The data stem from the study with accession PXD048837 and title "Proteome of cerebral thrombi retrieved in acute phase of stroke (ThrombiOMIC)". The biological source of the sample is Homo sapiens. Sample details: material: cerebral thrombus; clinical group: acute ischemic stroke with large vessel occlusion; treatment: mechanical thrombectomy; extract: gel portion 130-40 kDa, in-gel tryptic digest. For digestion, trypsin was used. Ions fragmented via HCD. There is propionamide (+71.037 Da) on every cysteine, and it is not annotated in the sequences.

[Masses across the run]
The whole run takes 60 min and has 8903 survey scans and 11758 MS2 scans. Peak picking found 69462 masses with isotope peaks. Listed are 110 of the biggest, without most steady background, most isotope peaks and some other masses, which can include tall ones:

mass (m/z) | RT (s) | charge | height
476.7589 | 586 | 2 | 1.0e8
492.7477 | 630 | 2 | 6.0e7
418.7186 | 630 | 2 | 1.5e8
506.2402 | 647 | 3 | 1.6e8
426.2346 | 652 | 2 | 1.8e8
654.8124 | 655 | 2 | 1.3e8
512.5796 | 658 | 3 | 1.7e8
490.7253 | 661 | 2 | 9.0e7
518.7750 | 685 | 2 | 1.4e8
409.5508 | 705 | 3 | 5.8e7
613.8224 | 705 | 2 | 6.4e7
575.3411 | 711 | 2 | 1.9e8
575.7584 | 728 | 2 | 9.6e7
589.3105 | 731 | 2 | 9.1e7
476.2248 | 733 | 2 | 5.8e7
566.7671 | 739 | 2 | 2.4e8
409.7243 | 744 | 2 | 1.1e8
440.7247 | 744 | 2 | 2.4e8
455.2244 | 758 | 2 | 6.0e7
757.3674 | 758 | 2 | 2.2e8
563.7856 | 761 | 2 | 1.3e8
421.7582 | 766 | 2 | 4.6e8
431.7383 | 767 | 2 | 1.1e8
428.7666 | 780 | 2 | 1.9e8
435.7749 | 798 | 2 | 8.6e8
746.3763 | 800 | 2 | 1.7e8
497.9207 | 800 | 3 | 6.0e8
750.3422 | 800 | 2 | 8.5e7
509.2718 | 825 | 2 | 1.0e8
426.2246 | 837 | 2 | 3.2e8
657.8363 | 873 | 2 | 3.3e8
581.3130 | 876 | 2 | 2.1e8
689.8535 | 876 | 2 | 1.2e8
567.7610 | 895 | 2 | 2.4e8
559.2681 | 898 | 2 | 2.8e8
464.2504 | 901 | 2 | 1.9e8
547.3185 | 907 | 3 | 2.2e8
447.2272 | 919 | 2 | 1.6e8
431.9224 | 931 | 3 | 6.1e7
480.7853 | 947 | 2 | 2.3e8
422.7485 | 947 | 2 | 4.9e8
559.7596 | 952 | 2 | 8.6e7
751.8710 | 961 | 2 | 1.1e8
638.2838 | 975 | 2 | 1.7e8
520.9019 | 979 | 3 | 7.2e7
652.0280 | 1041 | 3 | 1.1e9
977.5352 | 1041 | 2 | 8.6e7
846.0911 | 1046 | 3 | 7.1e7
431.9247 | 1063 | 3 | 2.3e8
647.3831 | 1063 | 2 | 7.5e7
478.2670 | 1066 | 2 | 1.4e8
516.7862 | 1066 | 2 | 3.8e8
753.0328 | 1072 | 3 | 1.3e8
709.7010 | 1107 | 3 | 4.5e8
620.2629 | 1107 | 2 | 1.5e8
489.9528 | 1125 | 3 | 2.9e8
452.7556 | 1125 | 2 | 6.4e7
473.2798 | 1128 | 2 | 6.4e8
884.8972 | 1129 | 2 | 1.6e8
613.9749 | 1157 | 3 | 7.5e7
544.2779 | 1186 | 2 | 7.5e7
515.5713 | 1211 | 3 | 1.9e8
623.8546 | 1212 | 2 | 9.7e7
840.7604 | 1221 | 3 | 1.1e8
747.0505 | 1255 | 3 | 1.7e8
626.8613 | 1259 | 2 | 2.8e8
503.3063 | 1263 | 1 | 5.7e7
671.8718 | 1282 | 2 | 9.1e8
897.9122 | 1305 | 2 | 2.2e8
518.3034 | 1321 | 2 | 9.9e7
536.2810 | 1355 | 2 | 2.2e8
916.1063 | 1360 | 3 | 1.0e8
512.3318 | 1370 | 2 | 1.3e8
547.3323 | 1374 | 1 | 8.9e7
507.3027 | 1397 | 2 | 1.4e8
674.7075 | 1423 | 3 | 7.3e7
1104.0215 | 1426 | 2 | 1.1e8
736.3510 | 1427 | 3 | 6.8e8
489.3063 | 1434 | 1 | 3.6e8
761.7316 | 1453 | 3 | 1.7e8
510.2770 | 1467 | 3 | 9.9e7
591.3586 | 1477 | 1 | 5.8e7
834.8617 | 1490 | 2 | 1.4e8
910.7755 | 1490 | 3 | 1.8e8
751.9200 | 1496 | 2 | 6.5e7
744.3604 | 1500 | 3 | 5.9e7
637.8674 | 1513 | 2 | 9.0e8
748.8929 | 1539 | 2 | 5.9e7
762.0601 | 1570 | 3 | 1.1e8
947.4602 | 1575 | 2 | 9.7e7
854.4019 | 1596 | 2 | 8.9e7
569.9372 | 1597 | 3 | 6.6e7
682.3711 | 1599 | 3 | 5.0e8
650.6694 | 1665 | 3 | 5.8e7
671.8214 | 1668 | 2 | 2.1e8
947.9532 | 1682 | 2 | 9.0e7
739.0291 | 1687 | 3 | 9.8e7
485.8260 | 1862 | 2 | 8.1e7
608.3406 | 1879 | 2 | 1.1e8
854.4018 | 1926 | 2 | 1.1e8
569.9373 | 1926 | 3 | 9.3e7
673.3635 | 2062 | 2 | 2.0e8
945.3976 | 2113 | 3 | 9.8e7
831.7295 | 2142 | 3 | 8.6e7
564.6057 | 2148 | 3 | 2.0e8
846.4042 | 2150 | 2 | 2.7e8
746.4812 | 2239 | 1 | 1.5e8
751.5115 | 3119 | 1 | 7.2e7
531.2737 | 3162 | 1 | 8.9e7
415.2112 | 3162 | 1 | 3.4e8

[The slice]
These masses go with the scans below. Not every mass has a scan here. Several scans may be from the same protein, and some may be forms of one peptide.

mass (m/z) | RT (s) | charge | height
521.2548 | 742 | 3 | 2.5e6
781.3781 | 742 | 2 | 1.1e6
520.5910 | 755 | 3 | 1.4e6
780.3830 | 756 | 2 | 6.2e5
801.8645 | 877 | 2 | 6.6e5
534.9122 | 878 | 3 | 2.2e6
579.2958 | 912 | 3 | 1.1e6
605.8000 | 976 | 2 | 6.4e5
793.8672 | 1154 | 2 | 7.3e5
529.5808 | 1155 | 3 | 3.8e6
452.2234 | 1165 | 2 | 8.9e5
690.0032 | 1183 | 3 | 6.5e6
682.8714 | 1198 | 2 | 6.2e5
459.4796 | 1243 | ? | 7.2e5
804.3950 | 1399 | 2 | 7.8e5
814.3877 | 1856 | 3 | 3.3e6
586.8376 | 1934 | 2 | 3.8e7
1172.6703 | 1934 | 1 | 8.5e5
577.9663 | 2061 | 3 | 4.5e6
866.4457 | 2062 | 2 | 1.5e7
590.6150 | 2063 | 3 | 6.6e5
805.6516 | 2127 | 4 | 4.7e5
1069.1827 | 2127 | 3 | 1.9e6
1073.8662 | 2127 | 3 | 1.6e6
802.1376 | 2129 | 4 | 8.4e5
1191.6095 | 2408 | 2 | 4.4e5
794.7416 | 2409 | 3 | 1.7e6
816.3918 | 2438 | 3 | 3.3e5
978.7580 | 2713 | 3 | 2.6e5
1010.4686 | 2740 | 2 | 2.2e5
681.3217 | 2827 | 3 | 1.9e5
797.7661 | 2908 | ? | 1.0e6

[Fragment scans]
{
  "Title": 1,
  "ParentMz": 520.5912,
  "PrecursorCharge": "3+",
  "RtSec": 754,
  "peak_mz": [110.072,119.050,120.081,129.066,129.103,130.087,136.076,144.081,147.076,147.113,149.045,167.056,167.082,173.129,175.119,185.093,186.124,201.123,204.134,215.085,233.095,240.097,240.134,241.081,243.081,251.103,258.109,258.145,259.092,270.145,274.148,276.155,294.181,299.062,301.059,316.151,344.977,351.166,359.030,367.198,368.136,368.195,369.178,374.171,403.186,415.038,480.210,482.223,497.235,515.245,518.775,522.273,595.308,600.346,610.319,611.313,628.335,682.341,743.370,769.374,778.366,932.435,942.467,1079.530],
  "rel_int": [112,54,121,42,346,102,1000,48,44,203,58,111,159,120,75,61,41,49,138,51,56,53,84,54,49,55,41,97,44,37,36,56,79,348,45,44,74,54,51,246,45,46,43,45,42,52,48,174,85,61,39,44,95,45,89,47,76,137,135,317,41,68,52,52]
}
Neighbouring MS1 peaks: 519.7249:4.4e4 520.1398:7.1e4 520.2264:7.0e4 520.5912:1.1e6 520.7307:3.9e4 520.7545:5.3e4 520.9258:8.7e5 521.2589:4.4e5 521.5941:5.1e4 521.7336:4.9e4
First choice: EKEQIYSSLDYGK
Probability correct: 0.99
Alternative assignments: none
Source protein: Spectrin beta chain, erythrocytic (SPTB, P11277)
Labelled peaks:
y(1)-H2O: 129.103
y(1)-NH3: 130.087
imm Y: 136.076
y(1): 147.113
SL-CO internal: 173.129
b(3)-H2O^2+: 185.093
y(2)-H2O: 186.124
SL internal: 201.123
y(2): 204.134
YS-H2O internal: 233.095
EQ-H2O internal: 240.097
b(2)-H2O: 240.134
YS internal: 251.103
EQ internal: 258.109
b(2): 258.145
SLD internal: 316.151
y(3): 367.198
b(3)-H2O: 369.178
SSLD internal: 403.186
y(4): 482.223
b(4)-H2O: 497.235
b(4): 515.245
y(5): 595.308
b(5)-H2O: 610.319
b(5): 628.335
y(6): 682.341
y(7): 769.374
y(8): 932.435

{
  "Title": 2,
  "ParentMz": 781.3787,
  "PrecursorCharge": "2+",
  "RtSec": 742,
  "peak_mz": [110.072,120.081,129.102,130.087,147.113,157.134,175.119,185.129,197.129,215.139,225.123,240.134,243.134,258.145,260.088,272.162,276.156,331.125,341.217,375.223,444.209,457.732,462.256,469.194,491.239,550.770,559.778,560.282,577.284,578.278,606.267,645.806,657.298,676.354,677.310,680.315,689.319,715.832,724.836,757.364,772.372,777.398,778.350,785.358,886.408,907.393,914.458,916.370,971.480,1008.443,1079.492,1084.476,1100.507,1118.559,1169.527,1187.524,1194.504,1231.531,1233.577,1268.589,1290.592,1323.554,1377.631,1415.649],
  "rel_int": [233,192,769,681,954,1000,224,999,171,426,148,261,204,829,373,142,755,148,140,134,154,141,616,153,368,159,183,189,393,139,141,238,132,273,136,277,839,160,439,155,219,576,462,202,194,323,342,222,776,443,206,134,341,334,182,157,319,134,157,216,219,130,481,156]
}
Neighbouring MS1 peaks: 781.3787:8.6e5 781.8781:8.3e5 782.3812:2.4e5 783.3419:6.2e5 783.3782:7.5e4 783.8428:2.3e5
First choice: LASGDFGHTVDSVEK
Probability correct: 0.99
Alternative assignments: none
Source protein: Spectrin beta chain, erythrocytic (SPTB, P11277)
Labelled peaks:
imm H: 110.072
imm F: 120.081
y(1)-H2O: 129.102
y(1)-NH3: 130.087
y(1): 147.113
a(2): 157.134
b(2): 185.129
y(2)-H2O: 258.145
SGD internal: 260.088
b(3): 272.162
y(2): 276.156
ASGD internal: 331.125
y(3): 375.223
b(5): 444.209
y(8)^2+: 457.732
y(4): 462.256
y(10)-H2O^2+: 550.770
y(10)^2+: 559.778
y(10)^2+ isotope: 560.282
y(5): 577.284
y(12)^2+: 645.806
y(6): 676.354
y(13)-H2O^2+: 680.315
y(13)^2+: 689.319
y(14)-H2O^2+: 715.832
y(14)^2+: 724.836
a(8): 757.364
prec-H2O^2+: 772.372
y(7): 777.398
b(8): 785.358
b(9): 886.408
y(8): 914.458
y(9): 971.480
b(11): 1100.507
y(10): 1118.559
b(12)-H2O: 1169.527
b(12): 1187.524
y(11): 1233.577
b(13)-H2O: 1268.589
y(12): 1290.592
y(13): 1377.631
b(14): 1415.649

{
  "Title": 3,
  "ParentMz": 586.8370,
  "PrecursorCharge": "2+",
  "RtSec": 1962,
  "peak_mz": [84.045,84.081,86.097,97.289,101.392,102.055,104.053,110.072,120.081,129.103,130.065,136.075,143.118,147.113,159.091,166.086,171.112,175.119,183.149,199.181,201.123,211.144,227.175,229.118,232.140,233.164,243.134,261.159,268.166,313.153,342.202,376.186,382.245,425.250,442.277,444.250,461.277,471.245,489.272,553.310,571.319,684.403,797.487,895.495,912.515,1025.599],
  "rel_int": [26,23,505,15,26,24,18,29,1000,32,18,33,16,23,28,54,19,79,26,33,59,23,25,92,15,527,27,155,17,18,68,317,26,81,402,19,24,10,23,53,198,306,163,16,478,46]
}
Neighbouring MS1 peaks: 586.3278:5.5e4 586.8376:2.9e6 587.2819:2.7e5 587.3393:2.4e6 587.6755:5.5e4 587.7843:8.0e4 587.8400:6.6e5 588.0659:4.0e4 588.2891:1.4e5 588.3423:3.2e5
First choice: FLDLLEPLGR
Probability correct: 0.99
Alternative assignments: none
Source protein: Spectrin beta chain, erythrocytic (SPTB, P11277)
Labelled peaks:
imm E-H2O: 84.045
imm L/I: 86.097
imm E: 102.055
imm F: 120.081
LG-CO internal: 143.118
LG internal: 171.112
y(1): 175.119
PL-CO internal: 183.149
LL-CO internal: 199.181
LD-CO internal: 201.123
PL internal: 211.144
LL internal: 227.175
LD internal: 229.118
y(2): 232.140
a(2): 233.164
LE internal: 243.134
b(2): 261.159
PLG internal: 268.166
LDL internal: 342.202
b(3): 376.186
y(4)-NH3: 425.250
y(4): 442.277
a(4): 461.277
DLLE internal: 471.245
b(4): 489.272
y(5)-H2O: 553.310
y(5): 571.319
y(6): 684.403
y(7): 797.487
y(8)-NH3: 895.495
y(8): 912.515
y(9): 1025.599

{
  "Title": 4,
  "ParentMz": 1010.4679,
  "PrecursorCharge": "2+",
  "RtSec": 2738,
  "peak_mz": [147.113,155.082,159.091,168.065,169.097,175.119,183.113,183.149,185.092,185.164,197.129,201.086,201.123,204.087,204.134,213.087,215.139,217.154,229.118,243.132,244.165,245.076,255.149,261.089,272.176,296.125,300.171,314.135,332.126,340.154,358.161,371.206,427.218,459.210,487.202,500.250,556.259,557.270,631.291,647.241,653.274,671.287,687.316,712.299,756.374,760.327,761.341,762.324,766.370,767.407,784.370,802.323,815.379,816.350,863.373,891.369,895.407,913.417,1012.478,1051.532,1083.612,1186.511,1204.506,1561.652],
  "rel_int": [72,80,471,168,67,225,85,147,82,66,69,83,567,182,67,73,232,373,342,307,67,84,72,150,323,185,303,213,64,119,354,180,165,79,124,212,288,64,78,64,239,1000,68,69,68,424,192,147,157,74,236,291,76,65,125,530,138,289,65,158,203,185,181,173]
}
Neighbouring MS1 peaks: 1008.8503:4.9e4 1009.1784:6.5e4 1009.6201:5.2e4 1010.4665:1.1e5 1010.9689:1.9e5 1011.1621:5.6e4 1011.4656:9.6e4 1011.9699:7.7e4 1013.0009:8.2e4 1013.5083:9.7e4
First choice: WLAEMEMPDTLEDLEVV
Probability correct: 0.99
Alternative assignments: none
Source protein: Spectrin beta chain, erythrocytic (SPTB, P11277)
Labelled peaks:
imm W: 159.091
y(2): 217.154
a(2): 272.176
PDT-H2O internal: 296.125
b(2): 300.171
PDT internal: 314.135
AEM internal: 332.126
LED internal: 358.161
b(3): 371.206
PDTL internal: 427.218
DTLE internal: 459.210
EDLE internal: 487.202
b(4): 500.250
PDTLE internal: 556.259
b(5): 631.291
PDTLED internal: 671.287
b(6): 760.327
a(7): 863.373
b(7): 891.369
b(10): 1204.506
b(13): 1561.652

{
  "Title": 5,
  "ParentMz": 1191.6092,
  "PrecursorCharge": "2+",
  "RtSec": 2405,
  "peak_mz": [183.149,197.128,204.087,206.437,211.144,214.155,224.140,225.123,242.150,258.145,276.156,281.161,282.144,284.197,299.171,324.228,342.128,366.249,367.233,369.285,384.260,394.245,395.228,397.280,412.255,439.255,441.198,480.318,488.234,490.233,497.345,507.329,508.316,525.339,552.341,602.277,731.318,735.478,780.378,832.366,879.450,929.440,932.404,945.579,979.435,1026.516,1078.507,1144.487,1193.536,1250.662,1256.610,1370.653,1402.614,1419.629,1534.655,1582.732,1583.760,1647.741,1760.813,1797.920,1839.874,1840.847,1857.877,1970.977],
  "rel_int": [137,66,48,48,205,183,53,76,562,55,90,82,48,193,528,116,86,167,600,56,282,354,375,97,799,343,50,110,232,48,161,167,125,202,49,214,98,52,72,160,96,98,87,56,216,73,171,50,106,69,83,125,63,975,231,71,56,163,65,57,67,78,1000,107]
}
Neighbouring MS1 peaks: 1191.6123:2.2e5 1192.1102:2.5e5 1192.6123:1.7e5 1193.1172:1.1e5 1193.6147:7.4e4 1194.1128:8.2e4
First choice: QLGIIPLLDPEDVFTENPDEK
Probability correct: 0.99
Alternative assignments: none
Source protein: Spectrin beta chain, erythrocytic (SPTB, P11277)
Labelled peaks:
IP-CO internal: 183.149
IP internal: 211.144
a(2): 214.155
b(2)-H2O: 224.140
b(2)-NH3: 225.123
b(2): 242.150
y(2)-H2O: 258.145
y(2): 276.156
b(3)-H2O: 281.161
b(3)-NH3: 282.144
LGI internal: 284.197
b(3): 299.171
IIP internal: 324.228
DPE internal: 342.128
a(4): 384.260
b(4)-H2O: 394.245
b(4)-NH3: 395.228
LGII internal: 397.280
b(4): 412.255
PLLD internal: 439.255
PEDV internal: 441.198
y(4): 488.234
a(5): 497.345
b(5)-H2O: 507.329
b(5)-NH3: 508.316
b(5): 525.339
y(5): 602.277
y(6): 731.318
b(7): 735.478
y(7): 832.366
y(16)^2+: 929.440
b(9)-H2O: 945.579
y(8): 979.435
y(9): 1078.507
y(10): 1193.536
y(12)-NH3: 1402.614
y(12): 1419.629
y(13): 1534.655
y(14): 1647.741
y(15): 1760.813
y(16)-H2O: 1839.874
y(16)-NH3: 1840.847
y(16): 1857.877
y(17): 1970.977

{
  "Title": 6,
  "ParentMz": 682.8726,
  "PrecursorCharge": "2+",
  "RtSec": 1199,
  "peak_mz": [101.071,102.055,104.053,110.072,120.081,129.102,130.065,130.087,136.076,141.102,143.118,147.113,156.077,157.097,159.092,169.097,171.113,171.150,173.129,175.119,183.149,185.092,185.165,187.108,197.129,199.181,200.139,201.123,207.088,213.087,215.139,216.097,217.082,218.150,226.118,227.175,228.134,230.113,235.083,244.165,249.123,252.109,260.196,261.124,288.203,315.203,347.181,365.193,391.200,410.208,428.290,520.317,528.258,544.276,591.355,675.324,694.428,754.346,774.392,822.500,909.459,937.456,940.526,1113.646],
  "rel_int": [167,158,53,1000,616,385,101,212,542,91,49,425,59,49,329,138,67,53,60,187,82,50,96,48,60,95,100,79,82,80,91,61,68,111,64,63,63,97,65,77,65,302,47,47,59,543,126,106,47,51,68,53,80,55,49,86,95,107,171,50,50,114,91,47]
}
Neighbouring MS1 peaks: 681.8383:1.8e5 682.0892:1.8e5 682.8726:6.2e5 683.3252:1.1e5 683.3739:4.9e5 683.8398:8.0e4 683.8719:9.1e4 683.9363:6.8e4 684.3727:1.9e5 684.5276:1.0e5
First choice: HNLYFVYLPAK
Probability correct: 0.99
Alternative assignments: none
Source protein: Mechanosensitive cation channel TMEM63A (TMEM63A, O94886)
Labelled peaks:
imm H: 110.072
imm F: 120.081
y(1)-H2O: 129.102
y(1)-NH3: 130.087
imm Y: 136.076
PA-CO internal: 141.102
y(1): 147.113
PA internal: 169.097
y(2)-H2O: 200.139
y(2)-NH3: 201.123
y(2): 218.150
NL internal: 228.134
b(2)-NH3: 235.083
b(2): 252.109
y(3): 315.203
b(3)-H2O: 347.181
b(3): 365.193
NLY internal: 391.200
YFV internal: 410.208
y(4): 428.290
b(4): 528.258
y(5): 591.355
b(5): 675.324
b(6): 774.392
a(7): 909.459
b(7): 937.456
y(9): 1113.646

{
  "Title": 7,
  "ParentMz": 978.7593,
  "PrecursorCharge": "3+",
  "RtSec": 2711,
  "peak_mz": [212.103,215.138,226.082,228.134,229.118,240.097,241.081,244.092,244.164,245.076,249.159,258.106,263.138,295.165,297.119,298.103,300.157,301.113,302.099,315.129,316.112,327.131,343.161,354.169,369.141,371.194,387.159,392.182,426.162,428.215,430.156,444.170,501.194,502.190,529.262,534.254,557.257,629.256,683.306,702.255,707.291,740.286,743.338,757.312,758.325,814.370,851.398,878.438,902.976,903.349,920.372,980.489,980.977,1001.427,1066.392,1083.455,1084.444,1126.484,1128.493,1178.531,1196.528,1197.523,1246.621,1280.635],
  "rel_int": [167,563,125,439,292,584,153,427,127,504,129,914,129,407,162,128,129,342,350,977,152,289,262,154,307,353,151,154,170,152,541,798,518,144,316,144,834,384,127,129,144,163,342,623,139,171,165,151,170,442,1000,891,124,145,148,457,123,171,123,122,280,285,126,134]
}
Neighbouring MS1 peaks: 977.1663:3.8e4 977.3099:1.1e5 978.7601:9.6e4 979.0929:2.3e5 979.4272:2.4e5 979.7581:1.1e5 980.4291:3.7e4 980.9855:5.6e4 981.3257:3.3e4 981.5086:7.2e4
First choice: DANEAQQYYLDADEAEAWIGEQELY
Probability correct: 0.90
Alternative assignments: none
Source protein: Spectrin beta chain, erythrocytic (SPTB, P11277)
Labelled peaks:
y(2): 295.165
ANE-H2O internal: 297.119
ADE-H2O internal: 298.103
LDA internal: 300.157
b(3): 301.113
DAD internal: 302.099
ANE internal: 315.129
ADE internal: 316.112
QEL internal: 371.194
YLD internal: 392.182
IGEQ internal: 428.215
b(4): 430.156
GEQE internal: 444.170
b(5): 501.194
y(4)-H2O: 534.254
b(6): 629.256
b(7)-NH3: 740.286
b(7): 757.312
b(8)-NH3: 903.349
b(8): 920.372
b(10): 1196.528
b(10) isotope: 1197.523

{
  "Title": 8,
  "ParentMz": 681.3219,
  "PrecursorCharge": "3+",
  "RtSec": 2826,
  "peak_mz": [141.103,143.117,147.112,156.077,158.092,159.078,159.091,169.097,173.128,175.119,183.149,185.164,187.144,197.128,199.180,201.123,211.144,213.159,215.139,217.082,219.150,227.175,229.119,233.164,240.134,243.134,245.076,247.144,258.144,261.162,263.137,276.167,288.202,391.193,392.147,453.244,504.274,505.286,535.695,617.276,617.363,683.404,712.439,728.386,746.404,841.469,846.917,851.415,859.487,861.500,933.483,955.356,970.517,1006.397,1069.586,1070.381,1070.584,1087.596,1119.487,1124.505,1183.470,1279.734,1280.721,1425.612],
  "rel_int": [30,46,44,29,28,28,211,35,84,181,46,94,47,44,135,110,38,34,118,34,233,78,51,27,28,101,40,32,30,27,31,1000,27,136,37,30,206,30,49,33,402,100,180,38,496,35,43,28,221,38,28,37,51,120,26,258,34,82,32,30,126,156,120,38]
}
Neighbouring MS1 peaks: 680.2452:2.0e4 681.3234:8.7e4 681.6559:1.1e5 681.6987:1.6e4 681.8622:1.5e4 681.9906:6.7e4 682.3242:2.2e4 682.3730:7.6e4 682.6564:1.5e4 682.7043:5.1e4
First choice: DGLNEM[Oxidation]WADLLELIDTR + a sodium ion in place of a proton (+21.982 Da) (site open)
Probability correct: 0.90
Alternative assignments: none
Source protein: Spectrin beta chain, erythrocytic (SPTB, P11277)
Labelled peaks:
y(1)-NH3: 158.092
imm W: 159.091
y(1): 175.119
LL-CO internal: 199.180
DL-CO internal: 201.123
LE-CO internal: 215.139
DT internal: 217.082
LL internal: 227.175
DL internal: 229.119
LE internal: 243.134
y(2): 276.167
y(3): 391.193
y(4): 504.274
y(5): 617.363
y(6)-H2O: 728.386
y(6): 746.404
y(7)-H2O: 841.469
y(7): 859.487
b(8): 955.356
y(9)-H2O: 1069.586
b(9): 1070.381
y(9)-NH3: 1070.584
y(9): 1087.596
b(10): 1183.470
b(12): 1425.612

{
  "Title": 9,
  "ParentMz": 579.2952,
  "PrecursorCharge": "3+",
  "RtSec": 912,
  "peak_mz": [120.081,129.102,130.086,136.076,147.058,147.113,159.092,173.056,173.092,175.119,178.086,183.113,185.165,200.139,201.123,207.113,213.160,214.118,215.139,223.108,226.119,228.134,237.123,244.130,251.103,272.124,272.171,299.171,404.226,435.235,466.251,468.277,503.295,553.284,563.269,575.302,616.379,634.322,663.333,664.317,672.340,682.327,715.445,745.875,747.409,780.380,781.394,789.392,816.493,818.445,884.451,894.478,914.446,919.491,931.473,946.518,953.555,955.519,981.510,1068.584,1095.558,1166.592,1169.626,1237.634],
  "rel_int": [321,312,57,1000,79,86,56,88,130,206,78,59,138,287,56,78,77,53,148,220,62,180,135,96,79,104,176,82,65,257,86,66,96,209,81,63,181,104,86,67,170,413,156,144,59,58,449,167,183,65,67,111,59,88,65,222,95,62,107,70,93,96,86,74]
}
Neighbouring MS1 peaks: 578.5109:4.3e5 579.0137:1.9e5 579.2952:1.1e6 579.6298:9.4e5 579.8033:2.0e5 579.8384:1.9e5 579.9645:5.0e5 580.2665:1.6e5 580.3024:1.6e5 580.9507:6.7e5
First choice: DGVNLAANSLVESGHPR
Probability correct: 0.99
Alternative assignments: none
Source protein: Spectrin beta chain, erythrocytic (SPTB, P11277)
Labelled peaks:
b(2): 173.056
y(1): 175.119
a(3): 244.130
b(3): 272.124
y(2): 272.171
NLA internal: 299.171
y(4): 466.251
y(5): 553.284
y(6)-H2O: 664.317
y(6): 682.327
y(7): 781.394
y(8): 894.478
y(9): 981.510
y(10): 1095.558
y(11): 1166.592
y(12): 1237.634

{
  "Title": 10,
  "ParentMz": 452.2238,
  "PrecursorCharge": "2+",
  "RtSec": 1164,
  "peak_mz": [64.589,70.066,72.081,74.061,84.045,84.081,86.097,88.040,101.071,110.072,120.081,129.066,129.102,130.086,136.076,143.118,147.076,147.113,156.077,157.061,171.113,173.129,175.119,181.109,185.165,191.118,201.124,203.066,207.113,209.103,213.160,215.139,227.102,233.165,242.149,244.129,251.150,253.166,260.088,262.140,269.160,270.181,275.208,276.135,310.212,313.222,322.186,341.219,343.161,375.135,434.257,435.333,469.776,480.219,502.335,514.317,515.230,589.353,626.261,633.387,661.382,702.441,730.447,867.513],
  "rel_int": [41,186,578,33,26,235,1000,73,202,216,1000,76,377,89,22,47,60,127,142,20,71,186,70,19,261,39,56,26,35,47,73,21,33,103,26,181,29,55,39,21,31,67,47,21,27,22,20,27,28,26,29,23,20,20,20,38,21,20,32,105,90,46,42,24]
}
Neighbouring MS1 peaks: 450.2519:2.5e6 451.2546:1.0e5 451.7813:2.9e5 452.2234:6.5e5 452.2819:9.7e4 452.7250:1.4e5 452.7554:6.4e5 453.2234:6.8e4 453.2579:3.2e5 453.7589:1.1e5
First choice: no reliable match

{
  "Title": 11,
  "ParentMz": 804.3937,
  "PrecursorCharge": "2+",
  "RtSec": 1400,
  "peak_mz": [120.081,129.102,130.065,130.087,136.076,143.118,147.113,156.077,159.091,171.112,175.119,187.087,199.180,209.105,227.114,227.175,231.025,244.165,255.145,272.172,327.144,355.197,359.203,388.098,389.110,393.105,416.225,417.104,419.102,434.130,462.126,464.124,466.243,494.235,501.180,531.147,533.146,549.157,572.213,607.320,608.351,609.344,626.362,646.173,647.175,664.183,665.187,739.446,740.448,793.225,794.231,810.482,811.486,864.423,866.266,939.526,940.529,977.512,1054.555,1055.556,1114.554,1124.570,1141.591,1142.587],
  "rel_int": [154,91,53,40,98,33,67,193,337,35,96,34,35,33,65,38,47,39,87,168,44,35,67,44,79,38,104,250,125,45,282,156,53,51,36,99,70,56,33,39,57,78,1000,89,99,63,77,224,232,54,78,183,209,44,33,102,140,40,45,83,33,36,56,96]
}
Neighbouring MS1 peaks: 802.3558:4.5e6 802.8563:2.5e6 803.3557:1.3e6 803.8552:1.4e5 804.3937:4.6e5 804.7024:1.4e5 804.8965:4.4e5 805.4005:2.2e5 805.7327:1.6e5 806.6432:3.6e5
First choice: GLDAHLEQIFQEAH
Probability correct: 0.90
Alternative assignments: none
Source protein: Spectrin beta chain, erythrocytic (SPTB, P11277)
Labelled peaks:
imm F: 120.081
a(2): 143.118
y(1): 156.077
b(2): 171.112
y(2)-H2O: 209.105
y(2): 227.114
a(5): 466.243
b(5): 494.235
b(6): 607.320
b(8): 864.423
b(9): 977.512
y(9): 1114.554
b(10): 1124.570

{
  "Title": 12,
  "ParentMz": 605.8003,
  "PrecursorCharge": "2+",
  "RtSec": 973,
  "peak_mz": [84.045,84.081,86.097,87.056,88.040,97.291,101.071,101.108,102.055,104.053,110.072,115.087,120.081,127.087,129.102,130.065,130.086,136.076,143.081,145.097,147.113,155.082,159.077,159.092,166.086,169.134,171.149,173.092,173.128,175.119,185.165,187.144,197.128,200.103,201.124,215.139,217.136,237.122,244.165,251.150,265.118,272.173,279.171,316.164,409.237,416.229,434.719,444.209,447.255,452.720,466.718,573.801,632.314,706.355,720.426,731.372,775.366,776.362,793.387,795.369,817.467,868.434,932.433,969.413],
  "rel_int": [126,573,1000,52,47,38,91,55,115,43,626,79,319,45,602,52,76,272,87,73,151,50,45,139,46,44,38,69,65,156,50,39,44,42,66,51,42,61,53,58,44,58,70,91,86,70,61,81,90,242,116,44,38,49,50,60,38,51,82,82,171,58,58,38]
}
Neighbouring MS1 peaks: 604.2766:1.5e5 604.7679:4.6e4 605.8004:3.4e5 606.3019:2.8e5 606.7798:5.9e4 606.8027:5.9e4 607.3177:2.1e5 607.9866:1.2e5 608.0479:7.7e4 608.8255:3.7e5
First choice: KLENM[Oxidation]YHLF
Probability correct: 0.65
Alternative assignments: none
Source protein: Spectrin beta chain, erythrocytic (SPTB, P11277), if the peptide is right
Labelled peaks:
imm E-H2O: 84.045
imm K-NH3: 84.081
imm L/I: 86.097
imm N: 87.056
a(1): 101.108
imm E: 102.055
imm M: 104.053
imm H: 110.072
imm F: 120.081
imm Y: 136.076
y(1): 166.086
y(2): 279.171
y(3): 416.229
b(7)^2+: 466.718
prec-CH4SO^2+: 573.801
b(6)-CH4SO: 731.372
b(6): 795.369
b(7)-CH4SO: 868.434
b(7): 932.433
y(7): 969.413

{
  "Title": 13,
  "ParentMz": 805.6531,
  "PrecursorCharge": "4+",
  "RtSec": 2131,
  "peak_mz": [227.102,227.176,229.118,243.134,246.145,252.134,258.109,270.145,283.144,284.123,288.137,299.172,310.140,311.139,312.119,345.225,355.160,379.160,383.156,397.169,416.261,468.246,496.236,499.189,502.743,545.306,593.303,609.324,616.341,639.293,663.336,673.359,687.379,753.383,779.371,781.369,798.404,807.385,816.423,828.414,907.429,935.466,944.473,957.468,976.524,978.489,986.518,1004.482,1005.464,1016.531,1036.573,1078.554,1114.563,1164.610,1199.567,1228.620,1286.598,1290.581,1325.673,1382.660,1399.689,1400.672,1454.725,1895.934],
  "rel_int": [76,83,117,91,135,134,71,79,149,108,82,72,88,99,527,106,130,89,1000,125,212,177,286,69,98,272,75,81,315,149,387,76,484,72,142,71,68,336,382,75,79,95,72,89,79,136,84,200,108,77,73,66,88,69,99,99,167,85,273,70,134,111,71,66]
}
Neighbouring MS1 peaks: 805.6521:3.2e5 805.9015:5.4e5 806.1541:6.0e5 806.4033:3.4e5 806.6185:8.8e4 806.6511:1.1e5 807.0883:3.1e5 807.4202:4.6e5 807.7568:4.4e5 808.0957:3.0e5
First choice: [Gln->pyro-Glu]-QAEAILSNQEYTLAHLEPPDSLEAAEAGIR
Probability correct: 0.90
Alternative assignments: none
Source protein: Spectrin beta chain, erythrocytic (SPTB, P11277)
Labelled peaks:
EP internal: 227.102
IL internal: 227.176
LE internal: 243.134
QE internal: 258.109
a(3): 284.123
PPD internal: 310.140
b(3): 312.119
y(3): 345.225
a(4): 355.160
b(4): 383.156
PPDS internal: 397.169
y(4): 416.261
a(5): 468.246
b(5): 496.236
y(5): 545.306
b(6): 609.324
y(6): 616.341
y(13)^2+: 663.336
y(7): 687.379
y(8)-H2O: 798.404
y(8): 816.423
y(19)-H2O^2+: 986.518
y(10): 1016.531
y(12): 1228.620
y(13): 1325.673
y(14): 1454.725

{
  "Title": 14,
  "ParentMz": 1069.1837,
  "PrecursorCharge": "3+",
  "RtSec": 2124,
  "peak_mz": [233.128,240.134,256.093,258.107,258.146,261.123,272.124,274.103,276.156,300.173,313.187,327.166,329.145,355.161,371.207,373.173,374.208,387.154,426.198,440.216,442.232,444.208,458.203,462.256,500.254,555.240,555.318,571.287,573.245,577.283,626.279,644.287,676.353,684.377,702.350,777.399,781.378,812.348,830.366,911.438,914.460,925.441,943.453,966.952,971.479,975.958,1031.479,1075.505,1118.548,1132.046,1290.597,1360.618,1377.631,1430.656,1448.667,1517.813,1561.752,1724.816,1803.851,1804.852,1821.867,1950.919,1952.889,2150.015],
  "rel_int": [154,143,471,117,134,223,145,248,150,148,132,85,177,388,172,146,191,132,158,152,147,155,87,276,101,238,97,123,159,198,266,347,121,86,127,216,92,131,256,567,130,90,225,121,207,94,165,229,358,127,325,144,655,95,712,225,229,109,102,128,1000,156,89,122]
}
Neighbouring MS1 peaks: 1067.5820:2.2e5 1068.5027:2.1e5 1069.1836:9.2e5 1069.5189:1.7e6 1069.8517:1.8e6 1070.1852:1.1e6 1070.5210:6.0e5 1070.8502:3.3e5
Relative to scan 2, the neutral mass is about 1643.79 Da heavier. The peaks in common include scan 2's y(5), y(6), y(7), y(8), y(9), y(10), y(12) and y(13).
First choice: DASVAEAWLIAQEPYLASGDFGHTVDSVEK
Probability correct: 0.99
Alternative assignments: none
Source protein: Spectrin beta chain, erythrocytic (SPTB, P11277)
Labelled peaks:
PY-CO internal: 233.128
b(3)-H2O: 256.093
QE internal: 258.107
y(2)-H2O: 258.146
PY internal: 261.123
AEA internal: 272.124
b(3): 274.103
y(2): 276.156
WL internal: 300.173
IAQ internal: 313.187
AQE internal: 329.145
b(4)-H2O: 355.161
AWL internal: 371.207
b(4): 373.173
PYL internal: 374.208
b(5)-H2O: 426.198
IAQE internal: 442.232
b(5): 444.208
AEAW internal: 458.203
y(4): 462.256
EAWL internal: 500.254
b(6)-H2O: 555.240
y(5): 577.283
b(7)-H2O: 626.279
b(7): 644.287
y(6): 676.353
y(7): 777.399
y(15)^2+: 781.378
b(8): 830.366
y(17)^2+: 911.438
y(8): 914.460
b(9)-H2O: 925.441
b(9): 943.453
y(18)-H2O^2+: 966.952
y(9): 971.479
y(18)^2+: 975.958
y(19)-NH3^2+: 1031.479
y(20)^2+: 1075.505
y(10): 1118.548
y(21)^2+: 1132.046
y(12): 1290.597
y(13): 1377.631
y(14)-H2O: 1430.656
y(14): 1448.667
y(15): 1561.752
y(16): 1724.816
y(17)-H2O: 1803.851
y(17)-NH3: 1804.852
y(17): 1821.867
y(18): 1950.919
y(20): 2150.015

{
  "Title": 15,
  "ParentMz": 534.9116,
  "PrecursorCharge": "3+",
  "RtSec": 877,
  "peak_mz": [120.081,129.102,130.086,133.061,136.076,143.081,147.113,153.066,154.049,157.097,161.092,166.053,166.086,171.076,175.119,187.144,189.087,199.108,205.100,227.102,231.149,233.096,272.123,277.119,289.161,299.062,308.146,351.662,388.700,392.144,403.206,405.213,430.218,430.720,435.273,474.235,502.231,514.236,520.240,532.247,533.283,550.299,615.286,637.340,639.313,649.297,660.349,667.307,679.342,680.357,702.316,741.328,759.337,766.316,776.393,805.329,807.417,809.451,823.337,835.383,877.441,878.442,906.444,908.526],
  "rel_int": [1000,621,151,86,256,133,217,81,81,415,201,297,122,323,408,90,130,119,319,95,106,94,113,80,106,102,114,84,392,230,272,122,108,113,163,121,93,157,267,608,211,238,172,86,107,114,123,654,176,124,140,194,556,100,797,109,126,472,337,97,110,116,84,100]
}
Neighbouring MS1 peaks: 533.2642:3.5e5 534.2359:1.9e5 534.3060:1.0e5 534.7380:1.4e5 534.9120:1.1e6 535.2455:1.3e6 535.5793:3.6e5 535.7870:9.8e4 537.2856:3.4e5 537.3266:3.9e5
First choice: KFEDFLGSM[Oxidation]ENNR
Probability correct: 0.99
Alternative assignments: none
Source protein: Spectrin beta chain, erythrocytic (SPTB, P11277)
Labelled peaks:
imm F: 120.081
y(1): 175.119
y(2): 289.161
FED internal: 392.144
y(3): 403.206
b(3): 405.213
b(4)-H2O: 502.231
y(4)-H2O: 514.236
b(4): 520.240
y(4): 532.247
y(5)-CH4SO: 615.286
a(5): 639.313
b(5)-H2O: 649.297
b(5): 667.307
y(6)-CH4SO: 702.316
y(7)-CH4SO: 759.337
y(6): 766.316
y(7)-H2O: 805.329
y(7): 823.337
b(8)-H2O: 906.444

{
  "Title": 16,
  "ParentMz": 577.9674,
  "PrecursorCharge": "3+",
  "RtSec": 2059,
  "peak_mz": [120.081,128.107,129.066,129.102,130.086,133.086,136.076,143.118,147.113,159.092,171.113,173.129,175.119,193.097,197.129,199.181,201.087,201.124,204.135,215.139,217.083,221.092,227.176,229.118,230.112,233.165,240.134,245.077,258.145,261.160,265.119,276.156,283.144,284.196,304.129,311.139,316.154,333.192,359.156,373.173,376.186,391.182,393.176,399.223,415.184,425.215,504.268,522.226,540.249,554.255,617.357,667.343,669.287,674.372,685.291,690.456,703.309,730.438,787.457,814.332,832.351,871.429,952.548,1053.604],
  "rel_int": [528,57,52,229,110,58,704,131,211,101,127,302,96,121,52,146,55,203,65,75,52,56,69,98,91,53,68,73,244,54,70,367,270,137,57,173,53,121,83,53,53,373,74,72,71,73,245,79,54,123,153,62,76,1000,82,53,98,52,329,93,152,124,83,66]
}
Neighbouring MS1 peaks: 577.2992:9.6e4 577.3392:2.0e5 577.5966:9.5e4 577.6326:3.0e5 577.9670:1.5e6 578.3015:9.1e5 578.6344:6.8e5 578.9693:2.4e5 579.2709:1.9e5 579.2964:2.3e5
First choice: YFYTGAEILGLIDEK
Probability correct: 0.99
Alternative assignments: none
Source protein: Spectrin beta chain, erythrocytic (SPTB, P11277)
Labelled peaks:
imm F: 120.081
GA internal: 129.066
y(1)-H2O: 129.102
y(1)-NH3: 130.086
imm Y: 136.076
LG-CO internal: 143.118
y(1): 147.113
LG internal: 171.113
IL-CO internal: 199.181
AE internal: 201.087
ID-CO internal: 201.124
DE-CO internal: 217.083
IL internal: 227.176
ID internal: 229.118
TGA internal: 230.112
DE internal: 245.077
y(2)-H2O: 258.145
YT internal: 265.119
y(2): 276.156
a(2): 283.144
ILG internal: 284.196
b(2): 311.139
TGAE internal: 359.156
y(3)-H2O: 373.173
y(3): 391.182
YTGA internal: 393.176
GLID internal: 399.223
y(4): 504.268
y(6): 674.372
b(6): 703.309
y(7): 787.457
b(7): 832.351
Probable second peptide in the scan: GPIVESYIGFIESYR, 3+, precursor 577.30. Ions: y(1) 175.119, y(3) 425.215, y(4) 554.255, y(5) 667.343, y(7) 871.429

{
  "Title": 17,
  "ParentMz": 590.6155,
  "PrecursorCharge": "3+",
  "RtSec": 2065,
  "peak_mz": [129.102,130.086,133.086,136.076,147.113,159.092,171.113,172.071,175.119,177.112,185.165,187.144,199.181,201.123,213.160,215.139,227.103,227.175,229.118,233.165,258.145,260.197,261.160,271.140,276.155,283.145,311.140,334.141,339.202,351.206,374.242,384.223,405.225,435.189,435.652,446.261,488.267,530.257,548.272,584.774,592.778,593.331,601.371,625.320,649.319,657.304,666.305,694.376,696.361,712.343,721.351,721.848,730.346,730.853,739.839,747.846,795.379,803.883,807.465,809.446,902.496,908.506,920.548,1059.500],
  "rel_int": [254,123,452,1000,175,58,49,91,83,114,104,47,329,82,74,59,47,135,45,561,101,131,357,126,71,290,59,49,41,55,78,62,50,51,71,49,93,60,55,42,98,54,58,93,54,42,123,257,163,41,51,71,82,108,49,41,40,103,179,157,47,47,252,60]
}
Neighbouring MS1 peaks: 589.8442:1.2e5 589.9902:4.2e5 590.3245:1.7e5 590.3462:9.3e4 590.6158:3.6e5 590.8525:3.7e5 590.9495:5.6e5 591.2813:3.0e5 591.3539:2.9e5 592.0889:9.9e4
First choice: YFYTGAEILGLIDEK with a calcium ion in place of two protons (+37.947 Da); the site is not settled
Probability correct: 0.40
Alternative assignments: none
Source protein: Spectrin beta chain, erythrocytic (SPTB, P11277), if the peptide is right
Labelled peaks:
y(1)-H2O: 129.102
y(1)-NH3: 130.086
imm Y: 136.076
y(1): 147.113
y(2)-H2O: 258.145
y(2): 276.155
a(2): 283.145
b(2): 311.140
y(13)-H2O^2+: 721.351
y(13)-NH3^2+: 721.848
y(13)^2+: 730.346
y(13)^2+ isotope: 730.853
y(14)-NH3^2+: 795.379
y(14)^2+: 803.883

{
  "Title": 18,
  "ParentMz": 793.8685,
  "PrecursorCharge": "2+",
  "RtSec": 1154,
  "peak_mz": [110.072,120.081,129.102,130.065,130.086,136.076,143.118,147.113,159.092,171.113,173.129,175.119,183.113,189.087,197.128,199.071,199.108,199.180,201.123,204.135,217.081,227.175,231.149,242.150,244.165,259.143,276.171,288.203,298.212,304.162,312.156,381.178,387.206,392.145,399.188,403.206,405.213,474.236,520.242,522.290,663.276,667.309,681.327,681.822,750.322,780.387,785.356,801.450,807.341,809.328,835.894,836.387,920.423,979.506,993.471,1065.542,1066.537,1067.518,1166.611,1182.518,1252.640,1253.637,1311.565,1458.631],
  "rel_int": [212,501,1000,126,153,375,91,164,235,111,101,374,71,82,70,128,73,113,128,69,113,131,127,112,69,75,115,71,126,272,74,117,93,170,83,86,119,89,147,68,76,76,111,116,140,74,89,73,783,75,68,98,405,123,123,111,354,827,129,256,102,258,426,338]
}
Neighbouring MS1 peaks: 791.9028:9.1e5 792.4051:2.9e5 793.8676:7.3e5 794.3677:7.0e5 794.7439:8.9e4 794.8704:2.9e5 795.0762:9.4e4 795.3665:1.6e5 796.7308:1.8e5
Relative to scan 15, the neutral mass is about 15.99 Da lighter. The peaks in common include that scan's b(3), b(4), b(5), y(1) and y(3). Moved by the same mass: scan 15's y(6) to 750.322, y(7) to 807.341.
First choice: KFEDFLGSMENNR
Probability correct: 0.99
Alternative assignments: none
Source protein: Spectrin beta chain, erythrocytic (SPTB, P11277)
Labelled peaks:
imm F: 120.081
y(1): 175.119
b(2)-NH3: 259.143
b(2): 276.171
b(3)-H2O: 387.206
FED internal: 392.145
y(3): 403.206
b(3): 405.213
b(4): 520.242
b(5): 667.309
y(6): 750.322
b(6): 780.387
prec-NH3^2+: 785.356
y(7): 807.341
y(8): 920.423
y(10): 1182.518
y(11): 1311.565
y(12): 1458.631

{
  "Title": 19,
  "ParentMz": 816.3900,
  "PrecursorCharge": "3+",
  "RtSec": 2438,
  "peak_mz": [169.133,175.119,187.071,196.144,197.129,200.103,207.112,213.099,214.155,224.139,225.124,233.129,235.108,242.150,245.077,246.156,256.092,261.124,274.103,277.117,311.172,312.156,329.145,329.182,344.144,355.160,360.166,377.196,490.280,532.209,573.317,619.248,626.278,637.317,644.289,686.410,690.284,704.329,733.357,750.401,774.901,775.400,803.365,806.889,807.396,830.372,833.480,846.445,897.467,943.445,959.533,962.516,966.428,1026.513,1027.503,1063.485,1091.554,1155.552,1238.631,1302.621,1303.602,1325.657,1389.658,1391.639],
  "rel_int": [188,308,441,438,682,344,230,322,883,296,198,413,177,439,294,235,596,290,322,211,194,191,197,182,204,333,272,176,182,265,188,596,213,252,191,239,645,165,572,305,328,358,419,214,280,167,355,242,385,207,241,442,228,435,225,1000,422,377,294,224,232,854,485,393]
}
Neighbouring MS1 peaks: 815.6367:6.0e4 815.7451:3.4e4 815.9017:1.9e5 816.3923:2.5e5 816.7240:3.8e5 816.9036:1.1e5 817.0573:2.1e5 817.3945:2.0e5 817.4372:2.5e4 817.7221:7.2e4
Compared with scan 14, this peptide measures about 758.38 Da lighter. Recurring here: scan 14's b(3), b(7), b(8) and b(9). Shifted by that mass: that scan's y(9) to 213.099 (y(2) here), y(10) to 360.166 (y(3) here), y(12) to 532.209 (y(5) here), y(13) to 619.248 (y(6) here), y(14) to 690.284 (y(7) here).
First choice: DASVAEAWLIAQEPYLASGDFGH
Probability correct: 0.99
Alternative assignments: none
Source protein: Spectrin beta chain, erythrocytic (SPTB, P11277)
Labelled peaks:
b(2): 187.071
y(2): 213.099
b(3)-H2O: 256.092
b(3): 274.103
AQE internal: 329.145
ASVA internal: 329.182
b(4)-H2O: 355.160
y(3): 360.166
y(5): 532.209
y(6): 619.248
b(7)-H2O: 626.278
b(7): 644.289
y(7): 690.284
y(8): 803.365
b(8): 830.372
b(9): 943.445
y(9): 966.428
y(10): 1063.485
y(13): 1391.639

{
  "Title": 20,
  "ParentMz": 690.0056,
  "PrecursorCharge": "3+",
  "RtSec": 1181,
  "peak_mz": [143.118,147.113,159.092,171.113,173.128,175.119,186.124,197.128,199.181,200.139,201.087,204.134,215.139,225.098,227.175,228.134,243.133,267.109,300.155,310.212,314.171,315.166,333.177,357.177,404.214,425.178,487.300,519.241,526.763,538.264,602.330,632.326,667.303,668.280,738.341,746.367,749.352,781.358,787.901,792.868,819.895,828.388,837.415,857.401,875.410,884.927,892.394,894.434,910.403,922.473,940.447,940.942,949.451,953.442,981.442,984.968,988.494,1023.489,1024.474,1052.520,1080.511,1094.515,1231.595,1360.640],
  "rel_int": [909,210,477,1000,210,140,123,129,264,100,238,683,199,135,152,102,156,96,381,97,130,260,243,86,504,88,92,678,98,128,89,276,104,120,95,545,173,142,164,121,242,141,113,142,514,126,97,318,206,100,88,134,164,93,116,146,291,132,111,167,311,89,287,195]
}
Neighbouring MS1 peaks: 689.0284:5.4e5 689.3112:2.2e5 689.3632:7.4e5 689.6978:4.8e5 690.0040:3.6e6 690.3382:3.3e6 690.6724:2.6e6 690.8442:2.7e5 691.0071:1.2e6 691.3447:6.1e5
First choice: VAELASHEGWLENIDAEGK
Probability correct: 0.99
Alternative assignments: none
Source protein: Spectrin beta chain, erythrocytic (SPTB, P11277)
Labelled peaks:
a(2): 143.118
y(1): 147.113
imm W: 159.092
b(2): 171.113
y(2)-H2O: 186.124
NI-CO internal: 200.139
AE internal: 201.087
y(2): 204.134
EL-CO internal: 215.139
SH internal: 225.098
NI internal: 228.134
EL internal: 243.133
HE internal: 267.109
b(3): 300.155
AEL internal: 314.171
y(3)-H2O: 315.166
y(3): 333.177
LEN internal: 357.177
y(4): 404.214
ASHE internal: 425.178
y(5): 519.241
y(6): 632.326
y(7): 746.367
y(13)^2+: 749.352
y(14)^2+: 792.868
y(15)^2+: 828.388
b(8): 837.415
y(8)-H2O: 857.401
y(8): 875.410
y(16)^2+: 884.927
b(9): 894.434
y(17)-H2O^2+: 940.447
y(17)-NH3^2+: 940.942
y(17)^2+: 949.451
y(18)^2+: 984.968
y(9): 988.494
a(10): 1052.520
b(10): 1080.511
y(11): 1231.595
y(12): 1360.640

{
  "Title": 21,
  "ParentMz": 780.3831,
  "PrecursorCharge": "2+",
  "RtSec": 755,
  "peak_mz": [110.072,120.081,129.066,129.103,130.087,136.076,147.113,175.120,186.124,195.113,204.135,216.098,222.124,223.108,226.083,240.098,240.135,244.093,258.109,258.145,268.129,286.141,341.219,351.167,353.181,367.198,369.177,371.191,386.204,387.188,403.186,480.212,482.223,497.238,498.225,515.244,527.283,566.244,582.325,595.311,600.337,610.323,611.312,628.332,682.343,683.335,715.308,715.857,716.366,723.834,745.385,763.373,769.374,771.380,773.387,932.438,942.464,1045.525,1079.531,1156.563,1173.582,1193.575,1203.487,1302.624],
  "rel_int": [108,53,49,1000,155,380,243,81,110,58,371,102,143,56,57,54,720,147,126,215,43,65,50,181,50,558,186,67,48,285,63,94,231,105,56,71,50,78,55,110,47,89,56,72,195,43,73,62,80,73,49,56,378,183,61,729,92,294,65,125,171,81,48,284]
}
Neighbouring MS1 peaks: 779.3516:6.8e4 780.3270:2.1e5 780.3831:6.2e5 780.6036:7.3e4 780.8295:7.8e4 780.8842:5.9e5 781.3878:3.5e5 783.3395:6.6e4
The same neutral mass as scan 1, in a different charge state and at about the same time. Shared peaks include that scan's y(1), y(2), y(3), y(4), y(5), y(6), y(7) and y(8).
First choice: EKEQIYSSLDYGK
Probability correct: 0.99
Alternative assignments: none
Source protein: Spectrin beta chain, erythrocytic (SPTB, P11277)
Labelled peaks:
y(1)-H2O: 129.103
y(1)-NH3: 130.087
imm Y: 136.076
y(1): 147.113
y(2)-H2O: 186.124
y(2): 204.135
EQ-H2O internal: 240.098
b(2)-H2O: 240.135
EQ internal: 258.109
b(2): 258.145
EQI-H2O internal: 353.181
y(3): 367.198
b(3)-H2O: 369.177
EQI internal: 371.191
KEQ internal: 386.204
b(3): 387.188
SSLD internal: 403.186
y(4): 482.223
b(4)-H2O: 497.238
b(4)-NH3: 498.225
b(4): 515.244
y(5): 595.311
a(5): 600.337
b(5)-H2O: 610.323
b(5): 628.332
y(6): 682.343
y(12)^2+: 715.857
y(7): 769.374
prec-H2O^2+: 771.380
b(6)-H2O: 773.387
y(8): 932.438
y(9): 1045.525
y(10)-NH3: 1156.563
y(10): 1173.582
b(10): 1193.575
y(11): 1302.624

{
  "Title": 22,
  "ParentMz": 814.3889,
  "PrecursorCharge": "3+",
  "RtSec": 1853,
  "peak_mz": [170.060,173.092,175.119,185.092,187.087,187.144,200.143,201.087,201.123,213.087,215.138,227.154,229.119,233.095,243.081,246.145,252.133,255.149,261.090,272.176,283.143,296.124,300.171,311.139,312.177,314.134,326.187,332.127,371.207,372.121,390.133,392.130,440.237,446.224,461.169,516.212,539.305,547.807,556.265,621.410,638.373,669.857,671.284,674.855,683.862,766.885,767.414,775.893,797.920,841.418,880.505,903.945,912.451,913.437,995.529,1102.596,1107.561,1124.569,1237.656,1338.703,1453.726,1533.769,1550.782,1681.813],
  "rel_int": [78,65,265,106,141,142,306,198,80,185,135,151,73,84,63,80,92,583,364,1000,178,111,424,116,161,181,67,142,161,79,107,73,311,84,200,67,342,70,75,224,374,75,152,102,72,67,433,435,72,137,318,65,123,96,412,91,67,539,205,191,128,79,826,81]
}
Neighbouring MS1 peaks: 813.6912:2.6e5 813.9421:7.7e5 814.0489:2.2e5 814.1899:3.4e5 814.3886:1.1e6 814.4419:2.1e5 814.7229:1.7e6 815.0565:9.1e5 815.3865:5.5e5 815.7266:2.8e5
Compared with scan 4, this peptide measures about 421.22 Da heavier. Recurring here: that scan's b(2) and b(3). Moved by the same mass: that scan's y(2) to 638.373 (y(5) here).
First choice: WLAEMEMPDTLEDLEVVQHR
Probability correct: 0.99
Alternative assignments: none
Source protein: Spectrin beta chain, erythrocytic (SPTB, P11277)
Labelled peaks:
AE-CO internal: 173.092
y(1): 175.119
PD-CO internal: 185.092
TL-CO internal: 187.144
AE internal: 201.087
DL-CO internal: 201.123
PD internal: 213.087
TL internal: 215.138
DL internal: 229.119
EM-CO internal: 233.095
EM-H2O internal: 243.081
EM internal: 261.090
a(2): 272.176
PDT-H2O internal: 296.124
b(2): 300.171
y(2): 312.177
PDT internal: 314.134
AEM internal: 332.127
b(3): 371.207
EME-H2O internal: 372.121
EME internal: 390.133
MEM internal: 392.130
y(3): 440.237
AEME internal: 461.169
y(4): 539.305
PDTLE internal: 556.265
y(5): 638.373
y(11)^2+: 669.857
PDTLED internal: 671.284
y(13)-H2O^2+: 766.885
y(6): 767.414
y(13)^2+: 775.893
y(14)^2+: 841.418
y(7): 880.505
y(8): 995.529
y(9): 1124.569
y(10): 1237.656
y(11): 1338.703
y(12): 1453.726
y(13): 1550.782
y(14): 1681.813

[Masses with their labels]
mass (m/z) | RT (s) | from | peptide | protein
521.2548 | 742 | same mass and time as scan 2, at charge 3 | LASGDFGHTVDSVEK | SPTB
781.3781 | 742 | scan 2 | LASGDFGHTVDSVEK | SPTB
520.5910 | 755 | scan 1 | EKEQIYSSLDYGK | SPTB
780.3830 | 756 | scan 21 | EKEQIYSSLDYGK | SPTB
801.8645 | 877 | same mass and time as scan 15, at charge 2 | KFEDFLGSM[Oxidation]ENNR | SPTB
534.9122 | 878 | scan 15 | KFEDFLGSM[Oxidation]ENNR | SPTB
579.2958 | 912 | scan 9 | DGVNLAANSLVESGHPR | SPTB
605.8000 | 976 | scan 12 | KLENM[Oxidation]YHLF (uncertain) | SPTB, if the peptide is right
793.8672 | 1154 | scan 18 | KFEDFLGSMENNR | SPTB
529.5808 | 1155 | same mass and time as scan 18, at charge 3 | KFEDFLGSMENNR | SPTB
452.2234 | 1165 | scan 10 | unlabelled | -
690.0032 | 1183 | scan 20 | VAELASHEGWLENIDAEGK | SPTB
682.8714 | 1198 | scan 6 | HNLYFVYLPAK | TMEM63A
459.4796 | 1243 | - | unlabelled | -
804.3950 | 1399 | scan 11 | GLDAHLEQIFQEAH | SPTB
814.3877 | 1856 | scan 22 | WLAEMEMPDTLEDLEVVQHR | SPTB
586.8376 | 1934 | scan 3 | FLDLLEPLGR | SPTB
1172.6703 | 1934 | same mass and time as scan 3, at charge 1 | FLDLLEPLGR | SPTB
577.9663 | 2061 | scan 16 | YFYTGAEILGLIDEK | SPTB
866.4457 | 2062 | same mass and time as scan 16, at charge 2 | YFYTGAEILGLIDEK | SPTB
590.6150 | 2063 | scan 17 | YFYTGAEILGLIDEK with a calcium ion in place of two protons (+37.947 Da) (unlocalised) (only a guess) | SPTB, if the peptide is right
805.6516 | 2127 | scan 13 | [Gln->pyro-Glu]-QAEAILSNQEYTLAHLEPPDSLEAAEAGIR | SPTB
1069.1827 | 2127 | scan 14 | DASVAEAWLIAQEPYLASGDFGHTVDSVEK | SPTB
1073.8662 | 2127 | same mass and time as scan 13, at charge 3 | [Gln->pyro-Glu]-QAEAILSNQEYTLAHLEPPDSLEAAEAGIR | SPTB
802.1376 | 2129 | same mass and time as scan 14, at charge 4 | DASVAEAWLIAQEPYLASGDFGHTVDSVEK | SPTB
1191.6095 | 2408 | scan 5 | QLGIIPLLDPEDVFTENPDEK | SPTB
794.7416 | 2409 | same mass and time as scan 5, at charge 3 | QLGIIPLLDPEDVFTENPDEK | SPTB
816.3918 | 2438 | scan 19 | DASVAEAWLIAQEPYLASGDFGH | SPTB
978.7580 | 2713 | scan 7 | DANEAQQYYLDADEAEAWIGEQELY | SPTB
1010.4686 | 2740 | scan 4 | WLAEMEMPDTLEDLEVV | SPTB
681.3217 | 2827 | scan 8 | DGLNEM[Oxidation]WADLLELIDTR plus a sodium ion in place of a proton (+21.982 Da), site not determined | SPTB
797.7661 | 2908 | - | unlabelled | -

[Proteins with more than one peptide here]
- Scans 1, 2, 3, 4, 5, 7, 8, 9, 11, 13, 14, 15, 16, 18, 19, 20, 21 and 22: 16 peptides of Spectrin beta chain, erythrocytic (SPTB, P11277). These scans cover residues 244-264, 655-667, 688-701, 870-889, 905-921, 1179-1221, 1319-1337, 1460-1469, 1582-1606, 1773-1789, 1802-1816 and 2017-2046 of its 2137 residues. Scans 12 and 17 may belong here too.